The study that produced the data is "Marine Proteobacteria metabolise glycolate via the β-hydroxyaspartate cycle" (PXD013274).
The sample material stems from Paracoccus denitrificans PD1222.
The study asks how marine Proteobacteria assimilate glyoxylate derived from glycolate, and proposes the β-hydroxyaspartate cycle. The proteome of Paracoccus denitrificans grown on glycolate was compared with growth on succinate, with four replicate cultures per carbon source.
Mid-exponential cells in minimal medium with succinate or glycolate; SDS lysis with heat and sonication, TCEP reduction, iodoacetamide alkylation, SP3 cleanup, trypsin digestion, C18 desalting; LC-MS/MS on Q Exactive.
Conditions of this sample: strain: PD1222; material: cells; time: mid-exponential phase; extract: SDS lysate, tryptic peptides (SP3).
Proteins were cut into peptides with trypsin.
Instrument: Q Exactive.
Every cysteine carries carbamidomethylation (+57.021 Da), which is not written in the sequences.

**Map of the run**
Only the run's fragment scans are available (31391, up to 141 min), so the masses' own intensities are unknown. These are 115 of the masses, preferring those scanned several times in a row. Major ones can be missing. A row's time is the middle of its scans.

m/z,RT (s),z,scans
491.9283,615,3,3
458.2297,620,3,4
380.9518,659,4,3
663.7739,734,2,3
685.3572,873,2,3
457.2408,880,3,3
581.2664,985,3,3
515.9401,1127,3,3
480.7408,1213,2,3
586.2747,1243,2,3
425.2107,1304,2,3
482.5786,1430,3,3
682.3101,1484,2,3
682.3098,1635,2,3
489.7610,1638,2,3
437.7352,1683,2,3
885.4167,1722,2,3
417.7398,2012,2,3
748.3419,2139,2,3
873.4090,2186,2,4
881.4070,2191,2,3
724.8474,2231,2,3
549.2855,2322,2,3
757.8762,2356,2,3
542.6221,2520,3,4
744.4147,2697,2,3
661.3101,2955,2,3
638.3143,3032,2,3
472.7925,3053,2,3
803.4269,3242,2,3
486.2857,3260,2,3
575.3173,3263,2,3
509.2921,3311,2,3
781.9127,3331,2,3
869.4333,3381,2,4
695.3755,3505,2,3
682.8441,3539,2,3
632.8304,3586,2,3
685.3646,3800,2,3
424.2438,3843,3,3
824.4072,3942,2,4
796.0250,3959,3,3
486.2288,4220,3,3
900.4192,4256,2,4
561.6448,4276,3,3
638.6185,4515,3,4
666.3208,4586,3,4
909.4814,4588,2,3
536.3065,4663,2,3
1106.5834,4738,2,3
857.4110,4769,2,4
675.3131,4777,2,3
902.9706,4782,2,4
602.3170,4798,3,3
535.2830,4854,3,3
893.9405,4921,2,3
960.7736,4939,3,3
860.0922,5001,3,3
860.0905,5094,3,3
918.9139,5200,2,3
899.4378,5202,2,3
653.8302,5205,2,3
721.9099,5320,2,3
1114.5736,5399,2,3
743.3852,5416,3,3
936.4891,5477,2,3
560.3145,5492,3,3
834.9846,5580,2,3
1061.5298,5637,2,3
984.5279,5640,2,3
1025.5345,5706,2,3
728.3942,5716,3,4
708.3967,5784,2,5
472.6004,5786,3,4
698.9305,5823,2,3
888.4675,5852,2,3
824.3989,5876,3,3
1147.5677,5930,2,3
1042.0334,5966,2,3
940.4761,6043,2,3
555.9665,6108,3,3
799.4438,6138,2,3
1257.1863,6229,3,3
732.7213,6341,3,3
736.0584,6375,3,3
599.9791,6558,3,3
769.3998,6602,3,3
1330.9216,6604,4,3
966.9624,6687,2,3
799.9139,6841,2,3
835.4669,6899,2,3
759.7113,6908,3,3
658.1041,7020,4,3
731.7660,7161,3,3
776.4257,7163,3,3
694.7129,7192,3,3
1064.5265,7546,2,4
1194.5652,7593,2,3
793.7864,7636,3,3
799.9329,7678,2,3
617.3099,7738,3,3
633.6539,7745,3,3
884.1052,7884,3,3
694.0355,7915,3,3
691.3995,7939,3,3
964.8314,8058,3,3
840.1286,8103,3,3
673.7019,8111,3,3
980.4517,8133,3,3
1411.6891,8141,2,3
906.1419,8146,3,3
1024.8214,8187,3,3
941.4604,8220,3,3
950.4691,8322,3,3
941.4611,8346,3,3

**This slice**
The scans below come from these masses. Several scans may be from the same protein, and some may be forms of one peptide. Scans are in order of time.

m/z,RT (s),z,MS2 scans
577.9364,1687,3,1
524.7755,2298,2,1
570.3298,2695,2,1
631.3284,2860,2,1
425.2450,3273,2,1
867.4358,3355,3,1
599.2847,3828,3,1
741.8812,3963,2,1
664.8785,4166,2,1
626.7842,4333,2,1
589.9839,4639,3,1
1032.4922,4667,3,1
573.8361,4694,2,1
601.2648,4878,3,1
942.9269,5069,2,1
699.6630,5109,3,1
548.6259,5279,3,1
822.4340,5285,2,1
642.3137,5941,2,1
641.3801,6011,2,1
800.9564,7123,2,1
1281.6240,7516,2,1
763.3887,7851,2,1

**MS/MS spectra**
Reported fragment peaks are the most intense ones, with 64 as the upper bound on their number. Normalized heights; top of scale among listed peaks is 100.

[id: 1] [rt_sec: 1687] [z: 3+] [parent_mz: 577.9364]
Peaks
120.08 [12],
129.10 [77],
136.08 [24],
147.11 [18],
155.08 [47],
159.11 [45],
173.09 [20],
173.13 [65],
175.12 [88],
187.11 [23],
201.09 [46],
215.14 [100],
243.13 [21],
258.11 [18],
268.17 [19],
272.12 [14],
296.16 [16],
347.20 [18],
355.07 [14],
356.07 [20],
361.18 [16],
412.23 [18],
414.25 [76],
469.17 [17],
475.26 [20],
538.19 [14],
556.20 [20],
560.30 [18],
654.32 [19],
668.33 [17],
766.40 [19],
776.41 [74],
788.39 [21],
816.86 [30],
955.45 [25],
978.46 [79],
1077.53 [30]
Peak assignments: 175.12 [y1]; 347.20 [y3]; 475.26 [y4]; 776.41 [y7]; 978.46 [y9]; 1077.53 [y10]; 816.86 [y15(2+)]; 187.11 [b2]; 159.11 [a2]; 120.08 [Imm-F]
Ranking:
- VSDESHVSDGPFQTAR (very high)
Protein: Magnesium transporter MgtE (Pden_1386, A1B1U3)

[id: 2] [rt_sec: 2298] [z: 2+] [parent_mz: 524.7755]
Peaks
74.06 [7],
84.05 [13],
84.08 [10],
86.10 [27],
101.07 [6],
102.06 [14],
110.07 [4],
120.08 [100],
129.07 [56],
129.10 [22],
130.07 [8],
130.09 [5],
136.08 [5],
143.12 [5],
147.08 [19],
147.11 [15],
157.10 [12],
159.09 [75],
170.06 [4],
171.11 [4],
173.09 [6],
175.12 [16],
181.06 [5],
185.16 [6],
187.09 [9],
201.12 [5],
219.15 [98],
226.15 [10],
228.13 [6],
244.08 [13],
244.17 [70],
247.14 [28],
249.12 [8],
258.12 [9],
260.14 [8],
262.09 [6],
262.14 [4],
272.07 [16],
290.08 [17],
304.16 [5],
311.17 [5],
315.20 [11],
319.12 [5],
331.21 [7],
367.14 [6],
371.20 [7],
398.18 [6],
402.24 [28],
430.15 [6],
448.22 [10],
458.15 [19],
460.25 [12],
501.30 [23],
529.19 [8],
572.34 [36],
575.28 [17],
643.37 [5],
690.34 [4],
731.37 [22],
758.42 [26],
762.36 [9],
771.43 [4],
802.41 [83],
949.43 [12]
Peak assignments: 175.12 [y1]; 331.21 [y3]; 460.25 [y4]; 575.28 [y5]; 731.37 [y7]; 802.41 [y8]; 247.14 [b2]; 219.15 [a2]; 228.13 [internal-VAG]; 84.05 [Imm-E-H2O]; 102.06 [Imm-E]; 120.08 [Imm-F]
Ranking:
- FVAGVDEVGR (very high)
Protein: Ribonuclease HII (rnhB, A1B3V0)

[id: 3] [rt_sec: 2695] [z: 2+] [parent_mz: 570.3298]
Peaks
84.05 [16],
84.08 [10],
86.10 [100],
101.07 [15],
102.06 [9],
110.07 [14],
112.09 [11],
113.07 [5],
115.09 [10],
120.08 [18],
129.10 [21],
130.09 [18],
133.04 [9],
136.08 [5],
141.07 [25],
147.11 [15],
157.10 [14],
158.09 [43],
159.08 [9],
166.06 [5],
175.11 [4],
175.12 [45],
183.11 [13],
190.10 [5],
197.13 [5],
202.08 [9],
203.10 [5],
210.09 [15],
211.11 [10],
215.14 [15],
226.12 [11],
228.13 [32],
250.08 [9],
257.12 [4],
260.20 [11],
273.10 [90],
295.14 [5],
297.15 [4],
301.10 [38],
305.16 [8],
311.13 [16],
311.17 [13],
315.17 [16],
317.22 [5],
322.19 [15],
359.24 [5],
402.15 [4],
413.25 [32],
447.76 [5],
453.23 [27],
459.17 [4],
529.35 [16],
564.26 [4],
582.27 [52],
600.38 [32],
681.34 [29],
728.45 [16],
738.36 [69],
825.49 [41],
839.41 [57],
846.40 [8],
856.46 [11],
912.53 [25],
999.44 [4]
Peak assignments: 175.12 [y1]; 359.24 [y3]; 529.35 [y5]; 600.38 [y6]; 728.45 [y7]; 825.49 [y8]; 413.25 [y8(2+)]; 912.53 [y9]; 228.13 [b2]; 315.17 [b3]; 158.09 [y1-NH3]; 447.76 [y9-H2O(2+)]; 211.11 [b2-NH3]; 297.15 [b3-H2O]; 257.12 [internal-QAG]; 84.05 [Imm-Q-NH3]; 86.10 [Imm-L/I]; 101.07 [Imm-Q]; 112.09 [Imm-R-NH3]
Ranking:
- LNSPQAGLALR (very high)
Protein: Transcriptional regulator, IclR family (Pden_3528, A1B7V4)

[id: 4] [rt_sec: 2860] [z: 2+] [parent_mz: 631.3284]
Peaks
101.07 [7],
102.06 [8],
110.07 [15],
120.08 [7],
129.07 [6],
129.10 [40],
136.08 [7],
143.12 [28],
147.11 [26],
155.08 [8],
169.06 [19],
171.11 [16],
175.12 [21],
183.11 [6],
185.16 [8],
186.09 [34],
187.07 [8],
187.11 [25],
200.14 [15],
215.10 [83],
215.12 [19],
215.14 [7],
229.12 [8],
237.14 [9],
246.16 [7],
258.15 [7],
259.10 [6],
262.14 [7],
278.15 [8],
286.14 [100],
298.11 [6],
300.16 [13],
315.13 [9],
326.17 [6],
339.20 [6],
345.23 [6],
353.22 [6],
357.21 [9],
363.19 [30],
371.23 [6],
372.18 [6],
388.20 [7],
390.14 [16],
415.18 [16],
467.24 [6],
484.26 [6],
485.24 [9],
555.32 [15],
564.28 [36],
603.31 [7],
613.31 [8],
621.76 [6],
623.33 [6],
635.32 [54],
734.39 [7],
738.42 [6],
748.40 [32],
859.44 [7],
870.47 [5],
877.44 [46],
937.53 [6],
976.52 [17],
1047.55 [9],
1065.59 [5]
Peak assignments: 147.11 [y1]; 278.15 [y2]; 564.28 [y5]; 635.32 [y6]; 748.40 [y7]; 877.44 [y8]; 976.52 [y9]; 1047.55 [y10]; 215.10 [b2]; 286.14 [b3]; 129.10 [y1-H2O]; 388.20 [y3-H2O]; 859.44 [y8-H2O]; 187.11 [a2]; 258.15 [a3]; 129.07 [internal-AG]; 143.12 [internal-AV-CO]; 171.11 [internal-AV]; 187.07 [internal-DA]; 229.12 [internal-VE]; 300.16 [internal-AVE]; 415.18 [internal-DAVE]; 101.07 [Imm-Q]; 102.06 [Imm-E]
Ranking:
- VDAVEIAGTQMK (very high)
Protein: Transcriptional regulator, IclR family (Pden_3528, A1B7V4)

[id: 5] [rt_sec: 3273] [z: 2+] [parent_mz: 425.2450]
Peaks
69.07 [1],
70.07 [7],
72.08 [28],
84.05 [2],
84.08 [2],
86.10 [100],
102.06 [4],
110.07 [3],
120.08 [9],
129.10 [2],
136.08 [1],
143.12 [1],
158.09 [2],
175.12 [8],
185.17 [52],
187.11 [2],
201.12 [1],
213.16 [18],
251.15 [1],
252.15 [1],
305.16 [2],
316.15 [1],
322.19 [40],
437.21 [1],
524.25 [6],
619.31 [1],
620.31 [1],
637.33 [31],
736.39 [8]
Peak assignments: 175.12 [y1]; 322.19 [y2]; 437.21 [y3]; 524.25 [y4]; 637.33 [y5]; 736.39 [y6]; 213.16 [b2]; 158.09 [y1-NH3]; 305.16 [y2-NH3]; 185.17 [a2]; 201.12 [internal-LS]; 316.15 [internal-LSD]; 72.08 [Imm-V]; 86.10 [Imm-L/I]; 120.08 [Imm-F]
Ranking:
- IVLSDFR (very high)
Protein: YbjN domain-containing protein (Pden_2737, A1B5M7)

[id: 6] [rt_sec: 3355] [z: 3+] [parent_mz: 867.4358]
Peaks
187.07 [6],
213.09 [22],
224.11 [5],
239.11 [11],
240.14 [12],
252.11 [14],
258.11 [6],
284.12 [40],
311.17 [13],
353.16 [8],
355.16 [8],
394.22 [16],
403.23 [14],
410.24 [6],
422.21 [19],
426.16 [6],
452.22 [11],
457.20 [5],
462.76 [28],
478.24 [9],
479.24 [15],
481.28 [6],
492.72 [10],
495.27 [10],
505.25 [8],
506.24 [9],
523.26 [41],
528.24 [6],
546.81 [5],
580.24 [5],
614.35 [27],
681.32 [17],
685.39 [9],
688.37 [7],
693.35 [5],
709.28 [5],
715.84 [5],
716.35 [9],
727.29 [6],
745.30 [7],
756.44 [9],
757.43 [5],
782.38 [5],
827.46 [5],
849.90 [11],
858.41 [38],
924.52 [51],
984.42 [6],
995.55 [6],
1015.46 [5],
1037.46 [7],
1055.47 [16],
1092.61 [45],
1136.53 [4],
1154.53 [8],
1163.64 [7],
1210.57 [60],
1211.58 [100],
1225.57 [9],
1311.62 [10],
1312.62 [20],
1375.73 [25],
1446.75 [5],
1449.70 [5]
Peak assignments: 614.35 [y6]; 685.39 [y7]; 827.46 [y9]; 924.52 [y10]; 462.76 [y10(2+)]; 995.55 [y11]; 1092.61 [y12]; 546.81 [y12(2+)]; 1163.64 [y13]; 1375.73 [y15]; 688.37 [y15(2+)]; 1446.75 [y16]; 258.11 [b2]; 745.30 [b7]; 984.42 [b10]; 1055.47 [b11]; 1154.53 [b12]; 1225.57 [b13]; 426.16 [b4-H2O]; 727.29 [b7-H2O]; 1037.46 [b11-H2O]; 1136.53 [b12-H2O]; 240.14 [internal-PAA]; 284.12 [internal-APD]; 311.17 [internal-PAAA]; 355.16 [internal-APDA]; 410.24 [internal-PAAAV]; 452.22 [internal-PDAPA]; 481.28 [internal-PAAAVA]
Ranking:
- EQGEATEPAAAVAPDAPAPAAAPVEAAK (very high)
Protein: Colicin import membrane protein (Pden_0808, A1B076)

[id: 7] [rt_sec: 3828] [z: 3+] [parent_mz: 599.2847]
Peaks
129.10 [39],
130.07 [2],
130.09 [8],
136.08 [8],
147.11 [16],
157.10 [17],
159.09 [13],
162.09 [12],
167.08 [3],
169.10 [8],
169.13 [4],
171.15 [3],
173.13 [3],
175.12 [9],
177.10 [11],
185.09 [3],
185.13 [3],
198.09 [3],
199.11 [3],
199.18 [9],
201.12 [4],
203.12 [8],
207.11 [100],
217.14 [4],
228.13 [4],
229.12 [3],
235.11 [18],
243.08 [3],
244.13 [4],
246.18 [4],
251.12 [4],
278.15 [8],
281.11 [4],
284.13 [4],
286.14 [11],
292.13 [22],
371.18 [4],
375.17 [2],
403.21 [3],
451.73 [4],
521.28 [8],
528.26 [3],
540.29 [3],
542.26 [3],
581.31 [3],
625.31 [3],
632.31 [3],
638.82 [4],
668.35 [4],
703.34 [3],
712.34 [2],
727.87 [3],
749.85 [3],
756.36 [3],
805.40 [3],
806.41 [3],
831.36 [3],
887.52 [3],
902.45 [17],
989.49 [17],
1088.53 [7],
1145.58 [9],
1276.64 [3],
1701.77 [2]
Peak assignments: 147.11 [y1]; 278.15 [y2]; 540.29 [y4]; 668.35 [y5]; 805.40 [y6]; 403.21 [y6(2+)]; 902.45 [y7]; 451.73 [y7(2+)]; 989.49 [y8]; 1145.58 [y10]; 638.82 [y11(2+)]; 703.34 [y12(2+)]; 235.11 [b2]; 292.13 [b3]; 129.10 [y1-H2O]; 130.09 [y1-NH3]; 207.11 [a2]; 157.10 [internal-GV]; 167.08 [internal-SP-H2O]; 185.09 [internal-SP]; 201.12 [internal-VE-CO]; 229.12 [internal-VE]; 244.13 [internal-GVS]; 286.14 [internal-GVE]; 375.17 [internal-MGVS]; 528.26 [internal-HQYV]; 625.31 [internal-PHQYV]; 756.36 [internal-PHQYVM]; 136.08 [Imm-Y]
Ranking:
- SFGVEMGVSPHQYVMK (high)
Protein: Transcriptional regulator, AraC family (Pden_3089, A1B6M6)

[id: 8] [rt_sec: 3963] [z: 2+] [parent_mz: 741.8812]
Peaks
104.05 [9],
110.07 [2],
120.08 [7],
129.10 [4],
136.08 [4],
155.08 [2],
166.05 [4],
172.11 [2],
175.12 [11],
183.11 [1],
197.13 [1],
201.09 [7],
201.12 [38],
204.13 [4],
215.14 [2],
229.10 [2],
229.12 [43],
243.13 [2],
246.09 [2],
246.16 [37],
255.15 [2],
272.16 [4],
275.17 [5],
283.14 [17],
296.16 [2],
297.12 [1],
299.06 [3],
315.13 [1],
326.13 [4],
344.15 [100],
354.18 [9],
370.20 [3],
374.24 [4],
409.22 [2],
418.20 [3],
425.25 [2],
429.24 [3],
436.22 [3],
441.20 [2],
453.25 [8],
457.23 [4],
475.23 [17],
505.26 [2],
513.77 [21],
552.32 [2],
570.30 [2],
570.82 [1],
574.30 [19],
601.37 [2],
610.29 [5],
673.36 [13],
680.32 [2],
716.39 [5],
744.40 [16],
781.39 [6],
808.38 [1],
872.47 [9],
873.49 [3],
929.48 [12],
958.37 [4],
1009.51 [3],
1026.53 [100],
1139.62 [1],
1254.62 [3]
Peak assignments: 175.12 [y1]; 246.16 [y2]; 418.20 [y4]; 475.23 [y5]; 574.30 [y6]; 673.36 [y7]; 744.40 [y8]; 929.48 [y10]; 1026.53 [y11]; 513.77 [y11(2+)]; 1139.62 [y12]; 229.12 [b2]; 344.15 [b3]; 457.23 [b4]; 1009.51 [y11-NH3]; 505.26 [y11-NH3(2+)]; 326.13 [b3-H2O]; 201.12 [a2]; 429.24 [a4]; 155.08 [internal-PG]; 283.14 [internal-PGQ]; 354.18 [internal-PGQA]; 453.25 [internal-PGQAV]; 552.32 [internal-PGQAVV]
Ranking:
- DLDLPGQAVVGGDAR (very high)
Protein: Ribonuclease HII (rnhB, A1B3V0)

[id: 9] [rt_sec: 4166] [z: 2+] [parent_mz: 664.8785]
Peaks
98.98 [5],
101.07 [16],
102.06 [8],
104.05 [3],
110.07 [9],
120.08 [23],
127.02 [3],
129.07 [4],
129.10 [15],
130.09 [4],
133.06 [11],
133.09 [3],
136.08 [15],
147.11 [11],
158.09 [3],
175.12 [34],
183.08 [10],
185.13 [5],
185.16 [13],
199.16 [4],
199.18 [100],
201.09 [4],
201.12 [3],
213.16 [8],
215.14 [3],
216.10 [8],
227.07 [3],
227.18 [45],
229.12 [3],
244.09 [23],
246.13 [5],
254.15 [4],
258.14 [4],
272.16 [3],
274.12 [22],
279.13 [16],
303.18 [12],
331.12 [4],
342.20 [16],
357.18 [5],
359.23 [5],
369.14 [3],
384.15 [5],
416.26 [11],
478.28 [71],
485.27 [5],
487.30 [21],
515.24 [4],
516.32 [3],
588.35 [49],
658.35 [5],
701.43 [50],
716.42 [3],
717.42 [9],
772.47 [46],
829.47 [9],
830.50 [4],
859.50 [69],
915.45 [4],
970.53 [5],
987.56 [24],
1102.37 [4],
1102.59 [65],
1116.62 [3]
Peak assignments: 175.12 [y1]; 303.18 [y2]; 416.26 [y3]; 487.30 [y4]; 588.35 [y5]; 701.43 [y6]; 772.47 [y7]; 859.50 [y8]; 987.56 [y9]; 1102.59 [y10]; 227.18 [b2]; 342.20 [b3]; 158.09 [y1-NH3]; 970.53 [y9-NH3]; 199.18 [a2]; 185.13 [internal-AL]; 201.12 [internal-LD-CO]; 216.10 [internal-QS]; 229.12 [internal-LD]; 244.09 [internal-DQ]; 254.15 [internal-SAL-H2O]; 272.16 [internal-SAL]; 331.12 [internal-DQS]; 357.18 [internal-LDQ]; 101.07 [Imm-Q]
Ranking:
- LLDQSALTALQR (very high)
Protein: Colicin import membrane protein (Pden_0808, A1B076)

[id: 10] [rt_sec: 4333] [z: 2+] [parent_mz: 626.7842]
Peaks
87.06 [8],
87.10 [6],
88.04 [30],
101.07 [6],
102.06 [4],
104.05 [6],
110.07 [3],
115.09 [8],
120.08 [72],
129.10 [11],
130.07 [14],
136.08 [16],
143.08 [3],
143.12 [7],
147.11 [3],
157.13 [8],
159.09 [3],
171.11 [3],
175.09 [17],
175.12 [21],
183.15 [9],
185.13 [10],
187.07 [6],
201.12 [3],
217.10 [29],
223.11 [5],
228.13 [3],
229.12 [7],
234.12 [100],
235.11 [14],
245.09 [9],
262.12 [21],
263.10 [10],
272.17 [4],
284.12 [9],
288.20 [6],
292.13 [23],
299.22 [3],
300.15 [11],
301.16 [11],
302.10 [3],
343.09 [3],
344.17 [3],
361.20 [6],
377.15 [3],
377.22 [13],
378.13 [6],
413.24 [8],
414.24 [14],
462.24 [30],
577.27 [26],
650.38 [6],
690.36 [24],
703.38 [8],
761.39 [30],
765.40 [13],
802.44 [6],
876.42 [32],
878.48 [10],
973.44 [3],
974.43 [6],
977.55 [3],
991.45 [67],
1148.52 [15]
Peak assignments: 175.12 [y1]; 361.20 [y2]; 462.24 [y3]; 577.27 [y4]; 690.36 [y5]; 761.39 [y6]; 876.42 [y7]; 991.45 [y8]; 262.12 [b2]; 377.15 [b3]; 344.17 [y2-NH3]; 973.44 [y8-H2O]; 245.09 [b2-NH3]; 87.06 [a1]; 234.12 [a2]; 157.13 [internal-AL-CO]; 185.13 [internal-AL]; 187.07 [internal-DA]; 201.12 [internal-LD-CO]; 229.12 [internal-LD]; 235.11 [internal-FD-CO]; 263.10 [internal-FD]; 300.15 [internal-DAL]; 302.10 [internal-DDA]; 378.13 [internal-FDD]; 88.04 [Imm-D]; 120.08 [Imm-F]; 159.09 [Imm-W]
Ranking:
- NFDDALDTWR (very high)
Protein: YbjN domain-containing protein (Pden_2737, A1B5M7)

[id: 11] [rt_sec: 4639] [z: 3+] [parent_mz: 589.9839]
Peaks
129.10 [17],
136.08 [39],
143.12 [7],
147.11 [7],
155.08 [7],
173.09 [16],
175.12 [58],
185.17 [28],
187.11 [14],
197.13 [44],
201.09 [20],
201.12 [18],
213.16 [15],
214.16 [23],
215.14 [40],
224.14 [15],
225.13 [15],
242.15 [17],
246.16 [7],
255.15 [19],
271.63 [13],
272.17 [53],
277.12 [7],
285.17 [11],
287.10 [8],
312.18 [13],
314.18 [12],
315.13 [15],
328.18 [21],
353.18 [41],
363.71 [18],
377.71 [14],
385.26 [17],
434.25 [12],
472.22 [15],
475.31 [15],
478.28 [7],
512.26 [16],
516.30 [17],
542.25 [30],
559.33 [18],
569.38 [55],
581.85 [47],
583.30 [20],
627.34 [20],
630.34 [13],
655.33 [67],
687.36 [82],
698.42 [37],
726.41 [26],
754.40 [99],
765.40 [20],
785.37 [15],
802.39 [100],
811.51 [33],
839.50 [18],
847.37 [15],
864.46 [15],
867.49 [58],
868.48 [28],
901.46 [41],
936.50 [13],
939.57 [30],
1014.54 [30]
Peak assignments: 175.12 [y1]; 272.17 [y2]; 385.26 [y3]; 516.30 [y4]; 630.34 [y5]; 687.36 [y6]; 802.39 [y7]; 901.46 [y8]; 1014.54 [y9]; 285.17 [b2]; 542.25 [b4]; 271.63 [b4(2+)]; 655.33 [b5]; 328.18 [b5(2+)]; 754.40 [b6]; 377.71 [b6(2+)]; 867.49 [b7]; 434.25 [b7(2+)]; 255.15 [y2-NH3]; 785.37 [y7-NH3]; 627.34 [a5]; 726.41 [a6]; 839.50 [a7]; 185.17 [internal-LV-CO]; 213.16 [internal-LV]; 287.10 [internal-DGN]
Ranking:
- QRPCLVLVDGNMLPR (very high)
Protein: Ribonuclease HII (rnhB, A1B3V0)

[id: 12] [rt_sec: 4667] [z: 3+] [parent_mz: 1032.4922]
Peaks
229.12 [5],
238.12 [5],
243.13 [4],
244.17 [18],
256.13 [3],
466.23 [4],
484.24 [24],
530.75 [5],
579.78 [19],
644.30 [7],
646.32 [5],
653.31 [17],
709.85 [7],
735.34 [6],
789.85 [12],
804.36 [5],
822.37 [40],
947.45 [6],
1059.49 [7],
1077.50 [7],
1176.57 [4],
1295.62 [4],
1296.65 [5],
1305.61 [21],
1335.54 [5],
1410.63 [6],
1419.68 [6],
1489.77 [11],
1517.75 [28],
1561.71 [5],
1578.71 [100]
Peak assignments: 244.17 [y2]; 646.32 [y5]; 947.45 [y8]; 1410.63 [y12]; 1578.71 [y14]; 789.85 [y14(2+)]; 735.34 [b6]; 822.37 [b7]; 1077.50 [b10]; 1176.57 [b11]; 1305.61 [b12]; 653.31 [b12(2+)]; 709.85 [b13(2+)]; 1517.75 [b14]; 804.36 [b7-H2O]; 1059.49 [b10-H2O]; 530.75 [b10-NH3(2+)]; 579.78 [b11-H2O(2+)]; 644.30 [b12-H2O(2+)]; 1489.77 [a14]; 229.12 [internal-VE]; 238.12 [internal-ASP-H2O]; 243.13 [internal-EL]; 256.13 [internal-ASP]; 484.24 [internal-PGTVE]
Ranking:
- RQEYSASPGTVELVPAGENYTAEWSEPK (high)
Protein: Transcriptional regulator, AraC family (Pden_3089, A1B6M6)

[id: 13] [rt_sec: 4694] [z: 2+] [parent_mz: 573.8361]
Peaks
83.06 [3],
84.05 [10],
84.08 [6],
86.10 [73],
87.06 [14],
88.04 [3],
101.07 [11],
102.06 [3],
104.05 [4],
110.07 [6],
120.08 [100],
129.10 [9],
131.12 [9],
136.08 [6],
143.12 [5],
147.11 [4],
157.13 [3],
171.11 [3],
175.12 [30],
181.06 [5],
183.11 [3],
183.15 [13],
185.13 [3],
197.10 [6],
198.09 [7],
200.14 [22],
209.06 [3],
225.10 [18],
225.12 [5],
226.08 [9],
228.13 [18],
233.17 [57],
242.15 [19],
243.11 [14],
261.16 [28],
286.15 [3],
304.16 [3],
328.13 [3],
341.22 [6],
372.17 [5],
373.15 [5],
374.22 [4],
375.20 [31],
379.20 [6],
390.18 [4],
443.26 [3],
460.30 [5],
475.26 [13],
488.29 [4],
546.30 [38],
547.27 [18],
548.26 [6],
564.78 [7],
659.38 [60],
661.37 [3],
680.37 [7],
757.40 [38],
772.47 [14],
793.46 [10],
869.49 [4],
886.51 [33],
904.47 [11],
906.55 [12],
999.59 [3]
Peak assignments: 175.12 [y1]; 374.22 [y3]; 475.26 [y4]; 546.30 [y5]; 659.38 [y6]; 772.47 [y7]; 886.51 [y8]; 999.59 [y9]; 261.16 [b2]; 375.20 [b3]; 488.29 [b4]; 286.15 [y2-NH3]; 869.49 [y8-NH3]; 233.17 [a2]; 157.13 [internal-LA-CO]; 185.13 [internal-LA]; 200.14 [internal-LN-CO]; 228.13 [internal-LN]; 341.22 [internal-LNI]; 84.05 [Imm-Q-NH3]; 86.10 [Imm-L/I]; 87.06 [Imm-N]; 101.07 [Imm-Q]; 120.08 [Imm-F]
Ranking:
- FLNILATAQR (very high)
Protein: Transcriptional regulator, IclR family (Pden_3528, A1B7V4)

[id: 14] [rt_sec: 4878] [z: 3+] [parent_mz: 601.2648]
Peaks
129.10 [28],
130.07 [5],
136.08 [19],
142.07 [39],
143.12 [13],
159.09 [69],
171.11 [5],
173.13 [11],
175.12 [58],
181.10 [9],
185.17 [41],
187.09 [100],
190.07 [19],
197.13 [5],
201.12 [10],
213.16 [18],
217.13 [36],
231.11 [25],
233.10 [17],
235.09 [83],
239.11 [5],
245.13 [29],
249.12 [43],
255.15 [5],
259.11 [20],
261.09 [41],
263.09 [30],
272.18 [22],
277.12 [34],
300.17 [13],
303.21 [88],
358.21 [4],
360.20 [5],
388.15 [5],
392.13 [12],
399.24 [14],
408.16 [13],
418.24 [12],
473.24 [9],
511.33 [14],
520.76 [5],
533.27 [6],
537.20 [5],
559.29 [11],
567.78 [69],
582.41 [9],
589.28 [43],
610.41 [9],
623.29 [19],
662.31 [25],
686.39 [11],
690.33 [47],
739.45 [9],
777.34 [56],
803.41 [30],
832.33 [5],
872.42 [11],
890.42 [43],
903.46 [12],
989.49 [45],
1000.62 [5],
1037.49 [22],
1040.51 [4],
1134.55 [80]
Peak assignments: 175.12 [y1]; 303.21 [y2]; 418.24 [y3]; 533.27 [y4]; 662.31 [y5]; 777.34 [y6]; 890.42 [y7]; 1037.49 [y8]; 1134.55 [y9]; 567.78 [y9(2+)]; 263.09 [b2]; 392.13 [b3]; 872.42 [y7-H2O]; 623.29 [y10-H2O(2+)]; 235.09 [a2]; 358.21 [internal-PFL]; 408.16 [internal-MEF]; 473.24 [internal-PFLD]; 537.20 [internal-MEFE]
Ranking:
- MMEFEPFLDEDDKR (very high)
Protein: Transcriptional regulator, IclR family (Pden_3528, A1B7V4)
Likely interfering peptide: VIWLTPAMDR, charge 2, m/z 601.32; its peaks: 213.16 [b2]; 399.24 [b3]; 589.28 [y5]; 690.33 [y6]; 803.41 [y7]; 989.49 [y8]

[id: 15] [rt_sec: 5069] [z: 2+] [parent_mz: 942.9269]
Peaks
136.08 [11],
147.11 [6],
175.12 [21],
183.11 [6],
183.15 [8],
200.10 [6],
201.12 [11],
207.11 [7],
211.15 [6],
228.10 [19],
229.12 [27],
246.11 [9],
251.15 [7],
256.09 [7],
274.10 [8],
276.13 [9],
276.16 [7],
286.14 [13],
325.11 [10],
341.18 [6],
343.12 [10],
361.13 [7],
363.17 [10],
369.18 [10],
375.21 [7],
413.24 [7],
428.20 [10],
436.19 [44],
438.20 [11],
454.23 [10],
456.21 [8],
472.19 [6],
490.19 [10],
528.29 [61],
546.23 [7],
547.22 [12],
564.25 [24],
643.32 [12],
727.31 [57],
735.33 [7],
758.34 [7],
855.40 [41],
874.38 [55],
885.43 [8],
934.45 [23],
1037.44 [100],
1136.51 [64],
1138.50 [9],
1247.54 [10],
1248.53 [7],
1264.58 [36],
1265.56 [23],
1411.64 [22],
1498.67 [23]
Peak assignments: 147.11 [y1]; 276.16 [y2]; 436.19 [y3]; 564.25 [y4]; 727.31 [y5]; 874.38 [y6]; 1037.44 [y7]; 1136.51 [y8]; 1264.58 [y9]; 1411.64 [y10]; 1498.67 [y11]; 229.12 [b2]; 286.14 [b3]; 546.23 [y4-H2O]; 547.22 [y4-NH3]; 1247.54 [y9-NH3]; 369.18 [b4-H2O]; 456.21 [b5-H2O]; 201.12 [a2]; 228.10 [internal-GTS-H2O]; 246.11 [internal-GTS]; 256.09 [internal-DGT-H2O]; 274.10 [internal-DGT]; 276.13 [internal-FQ]; 361.13 [internal-DGTS]; 363.17 [internal-SFQ]; 375.21 [internal-FQV]; 136.08 [Imm-Y]
Ranking:
- IDGTSFQVYFYQCEK (very high)
Protein: YbjN domain-containing protein (Pden_2737, A1B5M7)

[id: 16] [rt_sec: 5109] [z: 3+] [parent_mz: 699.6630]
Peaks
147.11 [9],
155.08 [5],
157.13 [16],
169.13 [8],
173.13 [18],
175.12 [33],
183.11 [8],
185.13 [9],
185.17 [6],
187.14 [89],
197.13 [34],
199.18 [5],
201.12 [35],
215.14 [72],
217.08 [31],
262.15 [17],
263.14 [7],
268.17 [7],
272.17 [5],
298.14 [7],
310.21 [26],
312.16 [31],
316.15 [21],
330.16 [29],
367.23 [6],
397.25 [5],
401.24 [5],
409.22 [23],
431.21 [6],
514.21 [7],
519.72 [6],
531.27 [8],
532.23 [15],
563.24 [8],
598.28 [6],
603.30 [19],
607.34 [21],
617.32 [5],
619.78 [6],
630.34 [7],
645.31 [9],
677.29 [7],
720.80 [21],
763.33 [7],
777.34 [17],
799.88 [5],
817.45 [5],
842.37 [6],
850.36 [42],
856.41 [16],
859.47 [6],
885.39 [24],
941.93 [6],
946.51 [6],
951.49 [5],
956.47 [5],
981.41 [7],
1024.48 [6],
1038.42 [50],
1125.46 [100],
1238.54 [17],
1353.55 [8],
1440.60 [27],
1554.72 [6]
Peak assignments: 175.12 [y1]; 262.15 [y2]; 409.22 [y3]; 603.30 [y5]; 763.33 [y6]; 850.36 [y7]; 981.41 [y8]; 1038.42 [y9]; 519.72 [y9(2+)]; 1125.46 [y10]; 563.24 [y10(2+)]; 1238.54 [y11]; 619.78 [y11(2+)]; 1353.55 [y12]; 677.29 [y12(2+)]; 1440.60 [y13]; 720.80 [y13(2+)]; 777.34 [y14(2+)]; 885.39 [y16(2+)]; 941.93 [y17(2+)]; 215.14 [b2]; 197.13 [b2-H2O]; 310.21 [b3-H2O]; 397.25 [b4-H2O]; 187.14 [a2]; 173.13 [internal-IS-CO]; 183.11 [internal-IS-H2O]; 201.12 [internal-IS]; 217.08 [internal-SE]; 298.14 [internal-LSD-H2O]; 312.16 [internal-ISE-H2O]; 316.15 [internal-LSD]; 330.16 [internal-ISE]; 431.21 [internal-TISE]
Ranking:
- ITISELSDISGMSCGHFSR (very high)
Protein: Transcriptional regulator, AraC family (Pden_3089, A1B6M6)

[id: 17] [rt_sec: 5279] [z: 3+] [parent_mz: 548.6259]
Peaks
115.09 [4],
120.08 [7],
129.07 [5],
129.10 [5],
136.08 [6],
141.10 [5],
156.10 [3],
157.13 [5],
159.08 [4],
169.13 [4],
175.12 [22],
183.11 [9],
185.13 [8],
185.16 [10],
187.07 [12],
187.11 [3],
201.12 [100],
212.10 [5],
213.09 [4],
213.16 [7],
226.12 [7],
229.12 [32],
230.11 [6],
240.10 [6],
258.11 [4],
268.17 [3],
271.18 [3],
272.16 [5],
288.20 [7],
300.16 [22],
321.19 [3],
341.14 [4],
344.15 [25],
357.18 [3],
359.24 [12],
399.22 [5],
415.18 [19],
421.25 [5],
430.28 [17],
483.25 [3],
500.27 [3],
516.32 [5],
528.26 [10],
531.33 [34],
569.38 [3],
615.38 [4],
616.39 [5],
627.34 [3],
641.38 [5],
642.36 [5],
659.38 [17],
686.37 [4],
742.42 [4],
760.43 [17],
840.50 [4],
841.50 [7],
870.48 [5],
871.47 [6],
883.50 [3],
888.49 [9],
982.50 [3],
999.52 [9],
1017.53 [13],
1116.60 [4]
Peak assignments: 175.12 [y1]; 288.20 [y2]; 359.24 [y3]; 430.28 [y4]; 531.33 [y5]; 659.38 [y6]; 760.43 [y7]; 888.49 [y8]; 1017.53 [y9]; 1116.60 [y10]; 229.12 [b2]; 344.15 [b3]; 415.18 [b4]; 528.26 [b5]; 627.34 [b6]; 271.18 [y2-NH3]; 641.38 [y6-H2O]; 642.36 [y6-NH3]; 321.19 [y6-H2O(2+)]; 742.42 [y7-H2O]; 870.48 [y8-H2O]; 871.47 [y8-NH3]; 999.52 [y9-H2O]; 201.12 [a2]; 500.27 [a5]; 157.13 [internal-AL-CO]; 159.08 [internal-DA-CO]; 185.13 [internal-AL]; 185.16 [internal-LV-CO]; 187.07 [internal-DA]; 212.10 [internal-QT-H2O]; 213.16 [internal-LV]; 230.11 [internal-QT]; 240.10 [internal-EQ-H2O]; 258.11 [internal-EQ]; 300.16 [internal-LDA]; 357.18 [internal-VEQ]; 399.22 [internal-DALV]
Ranking:
- DLDALVEQTQTAALR (very high)
Protein: Colicin import membrane protein (Pden_0808, A1B076)

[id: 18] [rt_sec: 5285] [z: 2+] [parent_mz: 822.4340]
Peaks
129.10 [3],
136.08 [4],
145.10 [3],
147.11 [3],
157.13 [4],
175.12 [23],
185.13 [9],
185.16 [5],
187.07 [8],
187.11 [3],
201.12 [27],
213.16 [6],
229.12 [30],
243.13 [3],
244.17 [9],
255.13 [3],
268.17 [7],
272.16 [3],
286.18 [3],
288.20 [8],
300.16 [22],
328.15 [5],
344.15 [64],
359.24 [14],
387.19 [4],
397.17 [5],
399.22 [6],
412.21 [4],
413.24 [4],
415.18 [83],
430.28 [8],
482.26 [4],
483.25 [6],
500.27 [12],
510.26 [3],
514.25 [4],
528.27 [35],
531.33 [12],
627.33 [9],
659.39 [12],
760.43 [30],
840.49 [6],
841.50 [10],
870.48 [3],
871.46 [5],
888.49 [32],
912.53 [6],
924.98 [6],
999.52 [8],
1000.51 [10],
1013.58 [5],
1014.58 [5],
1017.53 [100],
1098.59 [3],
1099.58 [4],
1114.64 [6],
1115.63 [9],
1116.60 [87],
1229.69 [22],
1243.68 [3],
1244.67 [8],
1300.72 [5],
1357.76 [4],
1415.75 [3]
Same neutral mass as scan 17, in a different charge state and at about the same time. Shared peaks include that scan's y3, y4, y5, y6, y7, y8, y9 and y10.
Peak assignments: 175.12 [y1]; 288.20 [y2]; 359.24 [y3]; 430.28 [y4]; 531.33 [y5]; 659.39 [y6]; 760.43 [y7]; 888.49 [y8]; 1017.53 [y9]; 1116.60 [y10]; 1229.69 [y11]; 1300.72 [y12]; 1415.75 [y13]; 229.12 [b2]; 344.15 [b3]; 415.18 [b4]; 528.27 [b5]; 627.33 [b6]; 870.48 [y8-H2O]; 871.46 [y8-NH3]; 999.52 [y9-H2O]; 1000.51 [y9-NH3]; 1098.59 [y10-H2O]; 1099.58 [y10-NH3]; 397.17 [b4-H2O]; 510.26 [b5-H2O]; 201.12 [a2]; 387.19 [a4]; 500.27 [a5]; 157.13 [internal-AL-CO]; 185.13 [internal-AL]; 185.16 [internal-LV-CO]; 187.07 [internal-DA]; 213.16 [internal-LV]; 300.16 [internal-LDA]; 399.22 [internal-DALV]; 413.24 [internal-LDAL]
Ranking:
- DLDALVEQTQTAALR (very high)
Protein: Colicin import membrane protein (Pden_0808, A1B076)

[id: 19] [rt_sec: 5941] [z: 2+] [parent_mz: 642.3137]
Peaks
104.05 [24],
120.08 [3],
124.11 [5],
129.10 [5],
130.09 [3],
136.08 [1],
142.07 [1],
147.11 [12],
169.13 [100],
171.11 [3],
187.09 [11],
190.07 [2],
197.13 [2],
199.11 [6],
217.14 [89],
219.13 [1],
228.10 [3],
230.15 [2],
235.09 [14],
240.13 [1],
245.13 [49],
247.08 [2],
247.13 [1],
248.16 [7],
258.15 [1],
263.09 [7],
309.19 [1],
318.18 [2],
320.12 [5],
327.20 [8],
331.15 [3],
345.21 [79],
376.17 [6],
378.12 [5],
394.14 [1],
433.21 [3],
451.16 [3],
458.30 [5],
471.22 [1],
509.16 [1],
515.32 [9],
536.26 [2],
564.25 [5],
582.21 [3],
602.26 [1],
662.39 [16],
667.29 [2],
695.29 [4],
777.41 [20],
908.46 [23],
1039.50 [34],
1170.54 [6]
Peak assignments: 147.11 [y1]; 248.16 [y2]; 345.21 [y3]; 458.30 [y4]; 515.32 [y5]; 662.39 [y6]; 777.41 [y7]; 908.46 [y8]; 1039.50 [y9]; 1170.54 [y10]; 245.13 [b2]; 376.17 [b3]; 129.10 [y1-H2O]; 130.09 [y1-NH3]; 230.15 [y2-H2O]; 327.20 [y3-H2O]; 217.14 [a2]; 171.11 [internal-GL]; 199.11 [internal-PT]; 235.09 [internal-MM-CO]; 247.08 [internal-MD]; 263.09 [internal-MM]; 318.18 [internal-FGL]; 320.12 [internal-DFG]; 378.12 [internal-MMD]; 433.21 [internal-DFGL]; 451.16 [internal-MDFG]; 509.16 [internal-MMMD]; 104.05 [Imm-M]; 120.08 [Imm-F]
Ranking:
- LMMMDFGLPTK (very high)
Protein: YbjN domain-containing protein (Pden_2737, A1B5M7)

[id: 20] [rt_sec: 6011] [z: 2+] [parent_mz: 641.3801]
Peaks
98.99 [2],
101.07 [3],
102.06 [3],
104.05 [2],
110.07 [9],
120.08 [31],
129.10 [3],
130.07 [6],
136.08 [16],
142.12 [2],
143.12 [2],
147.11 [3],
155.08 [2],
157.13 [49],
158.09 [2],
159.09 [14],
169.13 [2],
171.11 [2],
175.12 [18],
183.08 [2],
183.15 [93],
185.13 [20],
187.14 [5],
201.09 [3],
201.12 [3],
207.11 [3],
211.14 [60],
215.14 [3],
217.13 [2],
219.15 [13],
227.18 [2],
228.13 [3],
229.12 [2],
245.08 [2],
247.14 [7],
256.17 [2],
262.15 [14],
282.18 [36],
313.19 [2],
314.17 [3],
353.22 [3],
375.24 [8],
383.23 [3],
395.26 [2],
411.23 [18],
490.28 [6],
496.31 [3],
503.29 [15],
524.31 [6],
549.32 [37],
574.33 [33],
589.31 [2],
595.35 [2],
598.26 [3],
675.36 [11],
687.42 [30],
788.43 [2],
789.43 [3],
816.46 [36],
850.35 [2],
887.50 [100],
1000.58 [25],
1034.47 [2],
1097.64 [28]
Peak assignments: 175.12 [y1]; 262.15 [y2]; 375.24 [y3]; 503.29 [y4]; 574.33 [y5]; 687.42 [y6]; 816.46 [y7]; 887.50 [y8]; 1000.58 [y9]; 1097.64 [y10]; 549.32 [y10(2+)]; 185.13 [b2]; 282.18 [b3]; 395.26 [b4]; 595.35 [b6]; 158.09 [y1-NH3]; 157.13 [a2]; 183.08 [internal-AE-H2O]; 183.15 [internal-LP-CO]; 201.09 [internal-AE]; 201.12 [internal-LS]; 211.14 [internal-LP]; 313.19 [internal-LAQ]; 314.17 [internal-LAE]; 411.23 [internal-PLAE]; 524.31 [internal-PLAEL]; 101.07 [Imm-Q]; 102.06 [Imm-E]
Ranking:
- ALPLAELAQLSR (very high)
Protein: Transcriptional regulator, IclR family (Pden_3528, A1B7V4)

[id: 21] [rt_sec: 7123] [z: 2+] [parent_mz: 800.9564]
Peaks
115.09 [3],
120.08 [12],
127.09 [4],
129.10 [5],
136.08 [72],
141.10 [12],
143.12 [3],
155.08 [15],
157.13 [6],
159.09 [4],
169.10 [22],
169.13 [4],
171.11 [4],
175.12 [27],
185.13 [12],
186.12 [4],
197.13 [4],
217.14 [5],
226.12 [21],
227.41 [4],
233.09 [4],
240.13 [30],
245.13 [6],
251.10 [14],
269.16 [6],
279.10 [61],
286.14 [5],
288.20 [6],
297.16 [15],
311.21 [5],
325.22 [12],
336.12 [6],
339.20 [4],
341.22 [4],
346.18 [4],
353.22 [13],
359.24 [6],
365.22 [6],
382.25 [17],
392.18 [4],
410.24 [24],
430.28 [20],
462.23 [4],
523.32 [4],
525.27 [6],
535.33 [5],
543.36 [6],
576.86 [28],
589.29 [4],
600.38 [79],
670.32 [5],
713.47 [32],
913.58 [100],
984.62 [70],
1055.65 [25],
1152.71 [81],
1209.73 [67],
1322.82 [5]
Peak assignments: 175.12 [y1]; 288.20 [y2]; 359.24 [y3]; 430.28 [y4]; 543.36 [y5]; 600.38 [y6]; 713.47 [y7]; 913.58 [y9]; 984.62 [y10]; 1055.65 [y11]; 1152.71 [y12]; 576.86 [y12(2+)]; 1209.73 [y13]; 1322.82 [y14]; 279.10 [b2]; 392.18 [b3]; 670.32 [b7-H2O]; 251.10 [a2]; 127.09 [internal-GP-CO]; 141.10 [internal-PA-CO]; 143.12 [internal-LG-CO]; 155.08 [internal-GP]; 157.13 [internal-AL-CO]; 169.10 [internal-PA]; 171.11 [internal-LG]; 185.13 [internal-AL]; 226.12 [internal-GPA]; 240.13 [internal-PAA]; 286.14 [internal-DLG]; 297.16 [internal-GPAA]; 339.20 [internal-LGPA]; 353.22 [internal-PAAL]; 136.08 [Imm-Y]
Ranking:
- YDLGPAALSIGIAALR (very high)
Protein: Transcriptional regulator, IclR family (Pden_3528, A1B7V4)

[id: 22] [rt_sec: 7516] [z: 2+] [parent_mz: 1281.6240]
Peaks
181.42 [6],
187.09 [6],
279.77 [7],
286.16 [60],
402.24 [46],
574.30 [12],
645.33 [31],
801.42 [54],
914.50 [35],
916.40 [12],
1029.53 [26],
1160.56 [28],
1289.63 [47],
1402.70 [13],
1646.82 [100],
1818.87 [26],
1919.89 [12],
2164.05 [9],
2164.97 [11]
Peak assignments: 402.24 [y4]; 574.30 [y6]; 645.33 [y7]; 801.42 [y9]; 914.50 [y10]; 1029.53 [y11]; 1160.56 [y12]; 1289.63 [y13]; 1402.70 [y14]; 1646.82 [y16]; 1818.87 [y18]; 1919.89 [y19]; 286.16 [b2]; 916.40 [b8]
Ranking:
- VWLDETGDPFIEMDIGVAGDGIGR (high)
Protein: YbjN domain-containing protein (Pden_2737, A1B5M7)

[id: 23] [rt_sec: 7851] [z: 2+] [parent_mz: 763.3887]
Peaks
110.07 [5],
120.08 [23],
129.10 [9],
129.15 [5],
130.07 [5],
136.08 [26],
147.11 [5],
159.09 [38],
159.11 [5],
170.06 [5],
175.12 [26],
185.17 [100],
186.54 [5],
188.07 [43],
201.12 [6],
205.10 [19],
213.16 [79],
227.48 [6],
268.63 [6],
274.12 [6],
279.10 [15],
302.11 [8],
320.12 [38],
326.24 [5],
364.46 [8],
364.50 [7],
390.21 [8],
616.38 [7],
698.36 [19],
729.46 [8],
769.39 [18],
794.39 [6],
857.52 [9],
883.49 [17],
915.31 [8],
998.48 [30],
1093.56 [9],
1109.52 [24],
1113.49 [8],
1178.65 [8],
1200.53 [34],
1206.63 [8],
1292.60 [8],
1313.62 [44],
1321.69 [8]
Compared with scan 5, this peptide measures about 676.29 Da heavier. The peaks in common include scan 5's b2. Shifted by that mass: that scan's y2 to 998.48 (y7 here), y4 to 1200.53 (y9 here), y5 to 1313.62 (y10 here).
Peak assignments: 205.10 [y1]; 320.12 [y2]; 998.48 [y7]; 1200.53 [y9]; 1313.62 [y10]; 213.16 [b2]; 326.24 [b3]; 1093.56 [b9]; 1321.69 [b11]; 302.11 [y2-H2O]; 185.17 [a2]; 201.12 [internal-LS]; 120.08 [Imm-F]; 159.09 [Imm-W]
Ranking:
- IVLSDFRDFIDW (very high)
Protein: YbjN domain-containing protein (Pden_2737, A1B5M7)

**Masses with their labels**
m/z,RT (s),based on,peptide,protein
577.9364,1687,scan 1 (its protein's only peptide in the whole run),VSDESHVSDGPFQTAR,Magnesium transporter MgtE (A1B1U3) (rests on one peptide)
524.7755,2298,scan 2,FVAGVDEVGR,rnhB
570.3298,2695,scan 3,LNSPQAGLALR,"Transcriptional regulator, IclR family (A1B7V4)"
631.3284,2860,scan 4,VDAVEIAGTQMK,"Transcriptional regulator, IclR family (A1B7V4)"
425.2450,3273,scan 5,IVLSDFR,YbjN domain-containing protein (A1B5M7)
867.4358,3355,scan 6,EQGEATEPAAAVAPDAPAPAAAPVEAAK,Colicin import membrane protein (A1B076)
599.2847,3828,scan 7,SFGVEMGVSPHQYVMK,"Transcriptional regulator, AraC family (A1B6M6)"
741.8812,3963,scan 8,DLDLPGQAVVGGDAR,rnhB
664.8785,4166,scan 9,LLDQSALTALQR,Colicin import membrane protein (A1B076)
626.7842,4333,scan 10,NFDDALDTWR,YbjN domain-containing protein (A1B5M7)
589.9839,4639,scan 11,QRPCLVLVDGNMLPR,rnhB
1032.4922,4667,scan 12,RQEYSASPGTVELVPAGENYTAEWSEPK,"Transcriptional regulator, AraC family (A1B6M6)"
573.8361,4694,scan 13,FLNILATAQR,"Transcriptional regulator, IclR family (A1B7V4)"
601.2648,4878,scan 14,MMEFEPFLDEDDKR,"Transcriptional regulator, IclR family (A1B7V4)"
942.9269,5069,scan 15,IDGTSFQVYFYQCEK,YbjN domain-containing protein (A1B5M7)
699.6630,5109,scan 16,ITISELSDISGMSCGHFSR,"Transcriptional regulator, AraC family (A1B6M6)"
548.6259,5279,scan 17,DLDALVEQTQTAALR,Colicin import membrane protein (A1B076)
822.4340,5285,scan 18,DLDALVEQTQTAALR,Colicin import membrane protein (A1B076)
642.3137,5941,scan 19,LMMMDFGLPTK,YbjN domain-containing protein (A1B5M7)
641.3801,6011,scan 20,ALPLAELAQLSR,"Transcriptional regulator, IclR family (A1B7V4)"
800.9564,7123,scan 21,YDLGPAALSIGIAALR,"Transcriptional regulator, IclR family (A1B7V4)"
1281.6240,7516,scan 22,VWLDETGDPFIEMDIGVAGDGIGR,YbjN domain-containing protein (A1B5M7)
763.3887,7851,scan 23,IVLSDFRDFIDW,YbjN domain-containing protein (A1B5M7)

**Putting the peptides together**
- Scans 2, 8 and 11: 3 peptides of Ribonuclease HII (rnhB, A1B3V0). These scans cover residues 19-28 and 107-136 of its 210 residues.
- Scans 3, 4, 13, 14, 20 and 21: 6 peptides of Transcriptional regulator, IclR family (Pden_3528, A1B7V4). These scans cover residues 1-14, 32-53, 81-96, 98-109 and 238-248 of its 265 residues.
- Scans 5, 10, 15, 19, 22 and 23: 6 peptides of YbjN domain-containing protein (Pden_2737, A1B5M7). These scans cover residues 31-41, 56-70, 104-127 and 129-150 of its 150 residues.
- Scans 6, 9, 17 and 18: 3 peptides of Colicin import membrane protein (Pden_0808, A1B076). These scans cover residues 14-40 and 74-101 of its 184 residues.
- Scans 7, 12 and 16: 3 peptides of Transcriptional regulator, AraC family (Pden_3089, A1B6M6). These scans cover residues 74-101 and 212-246 of its 297 residues.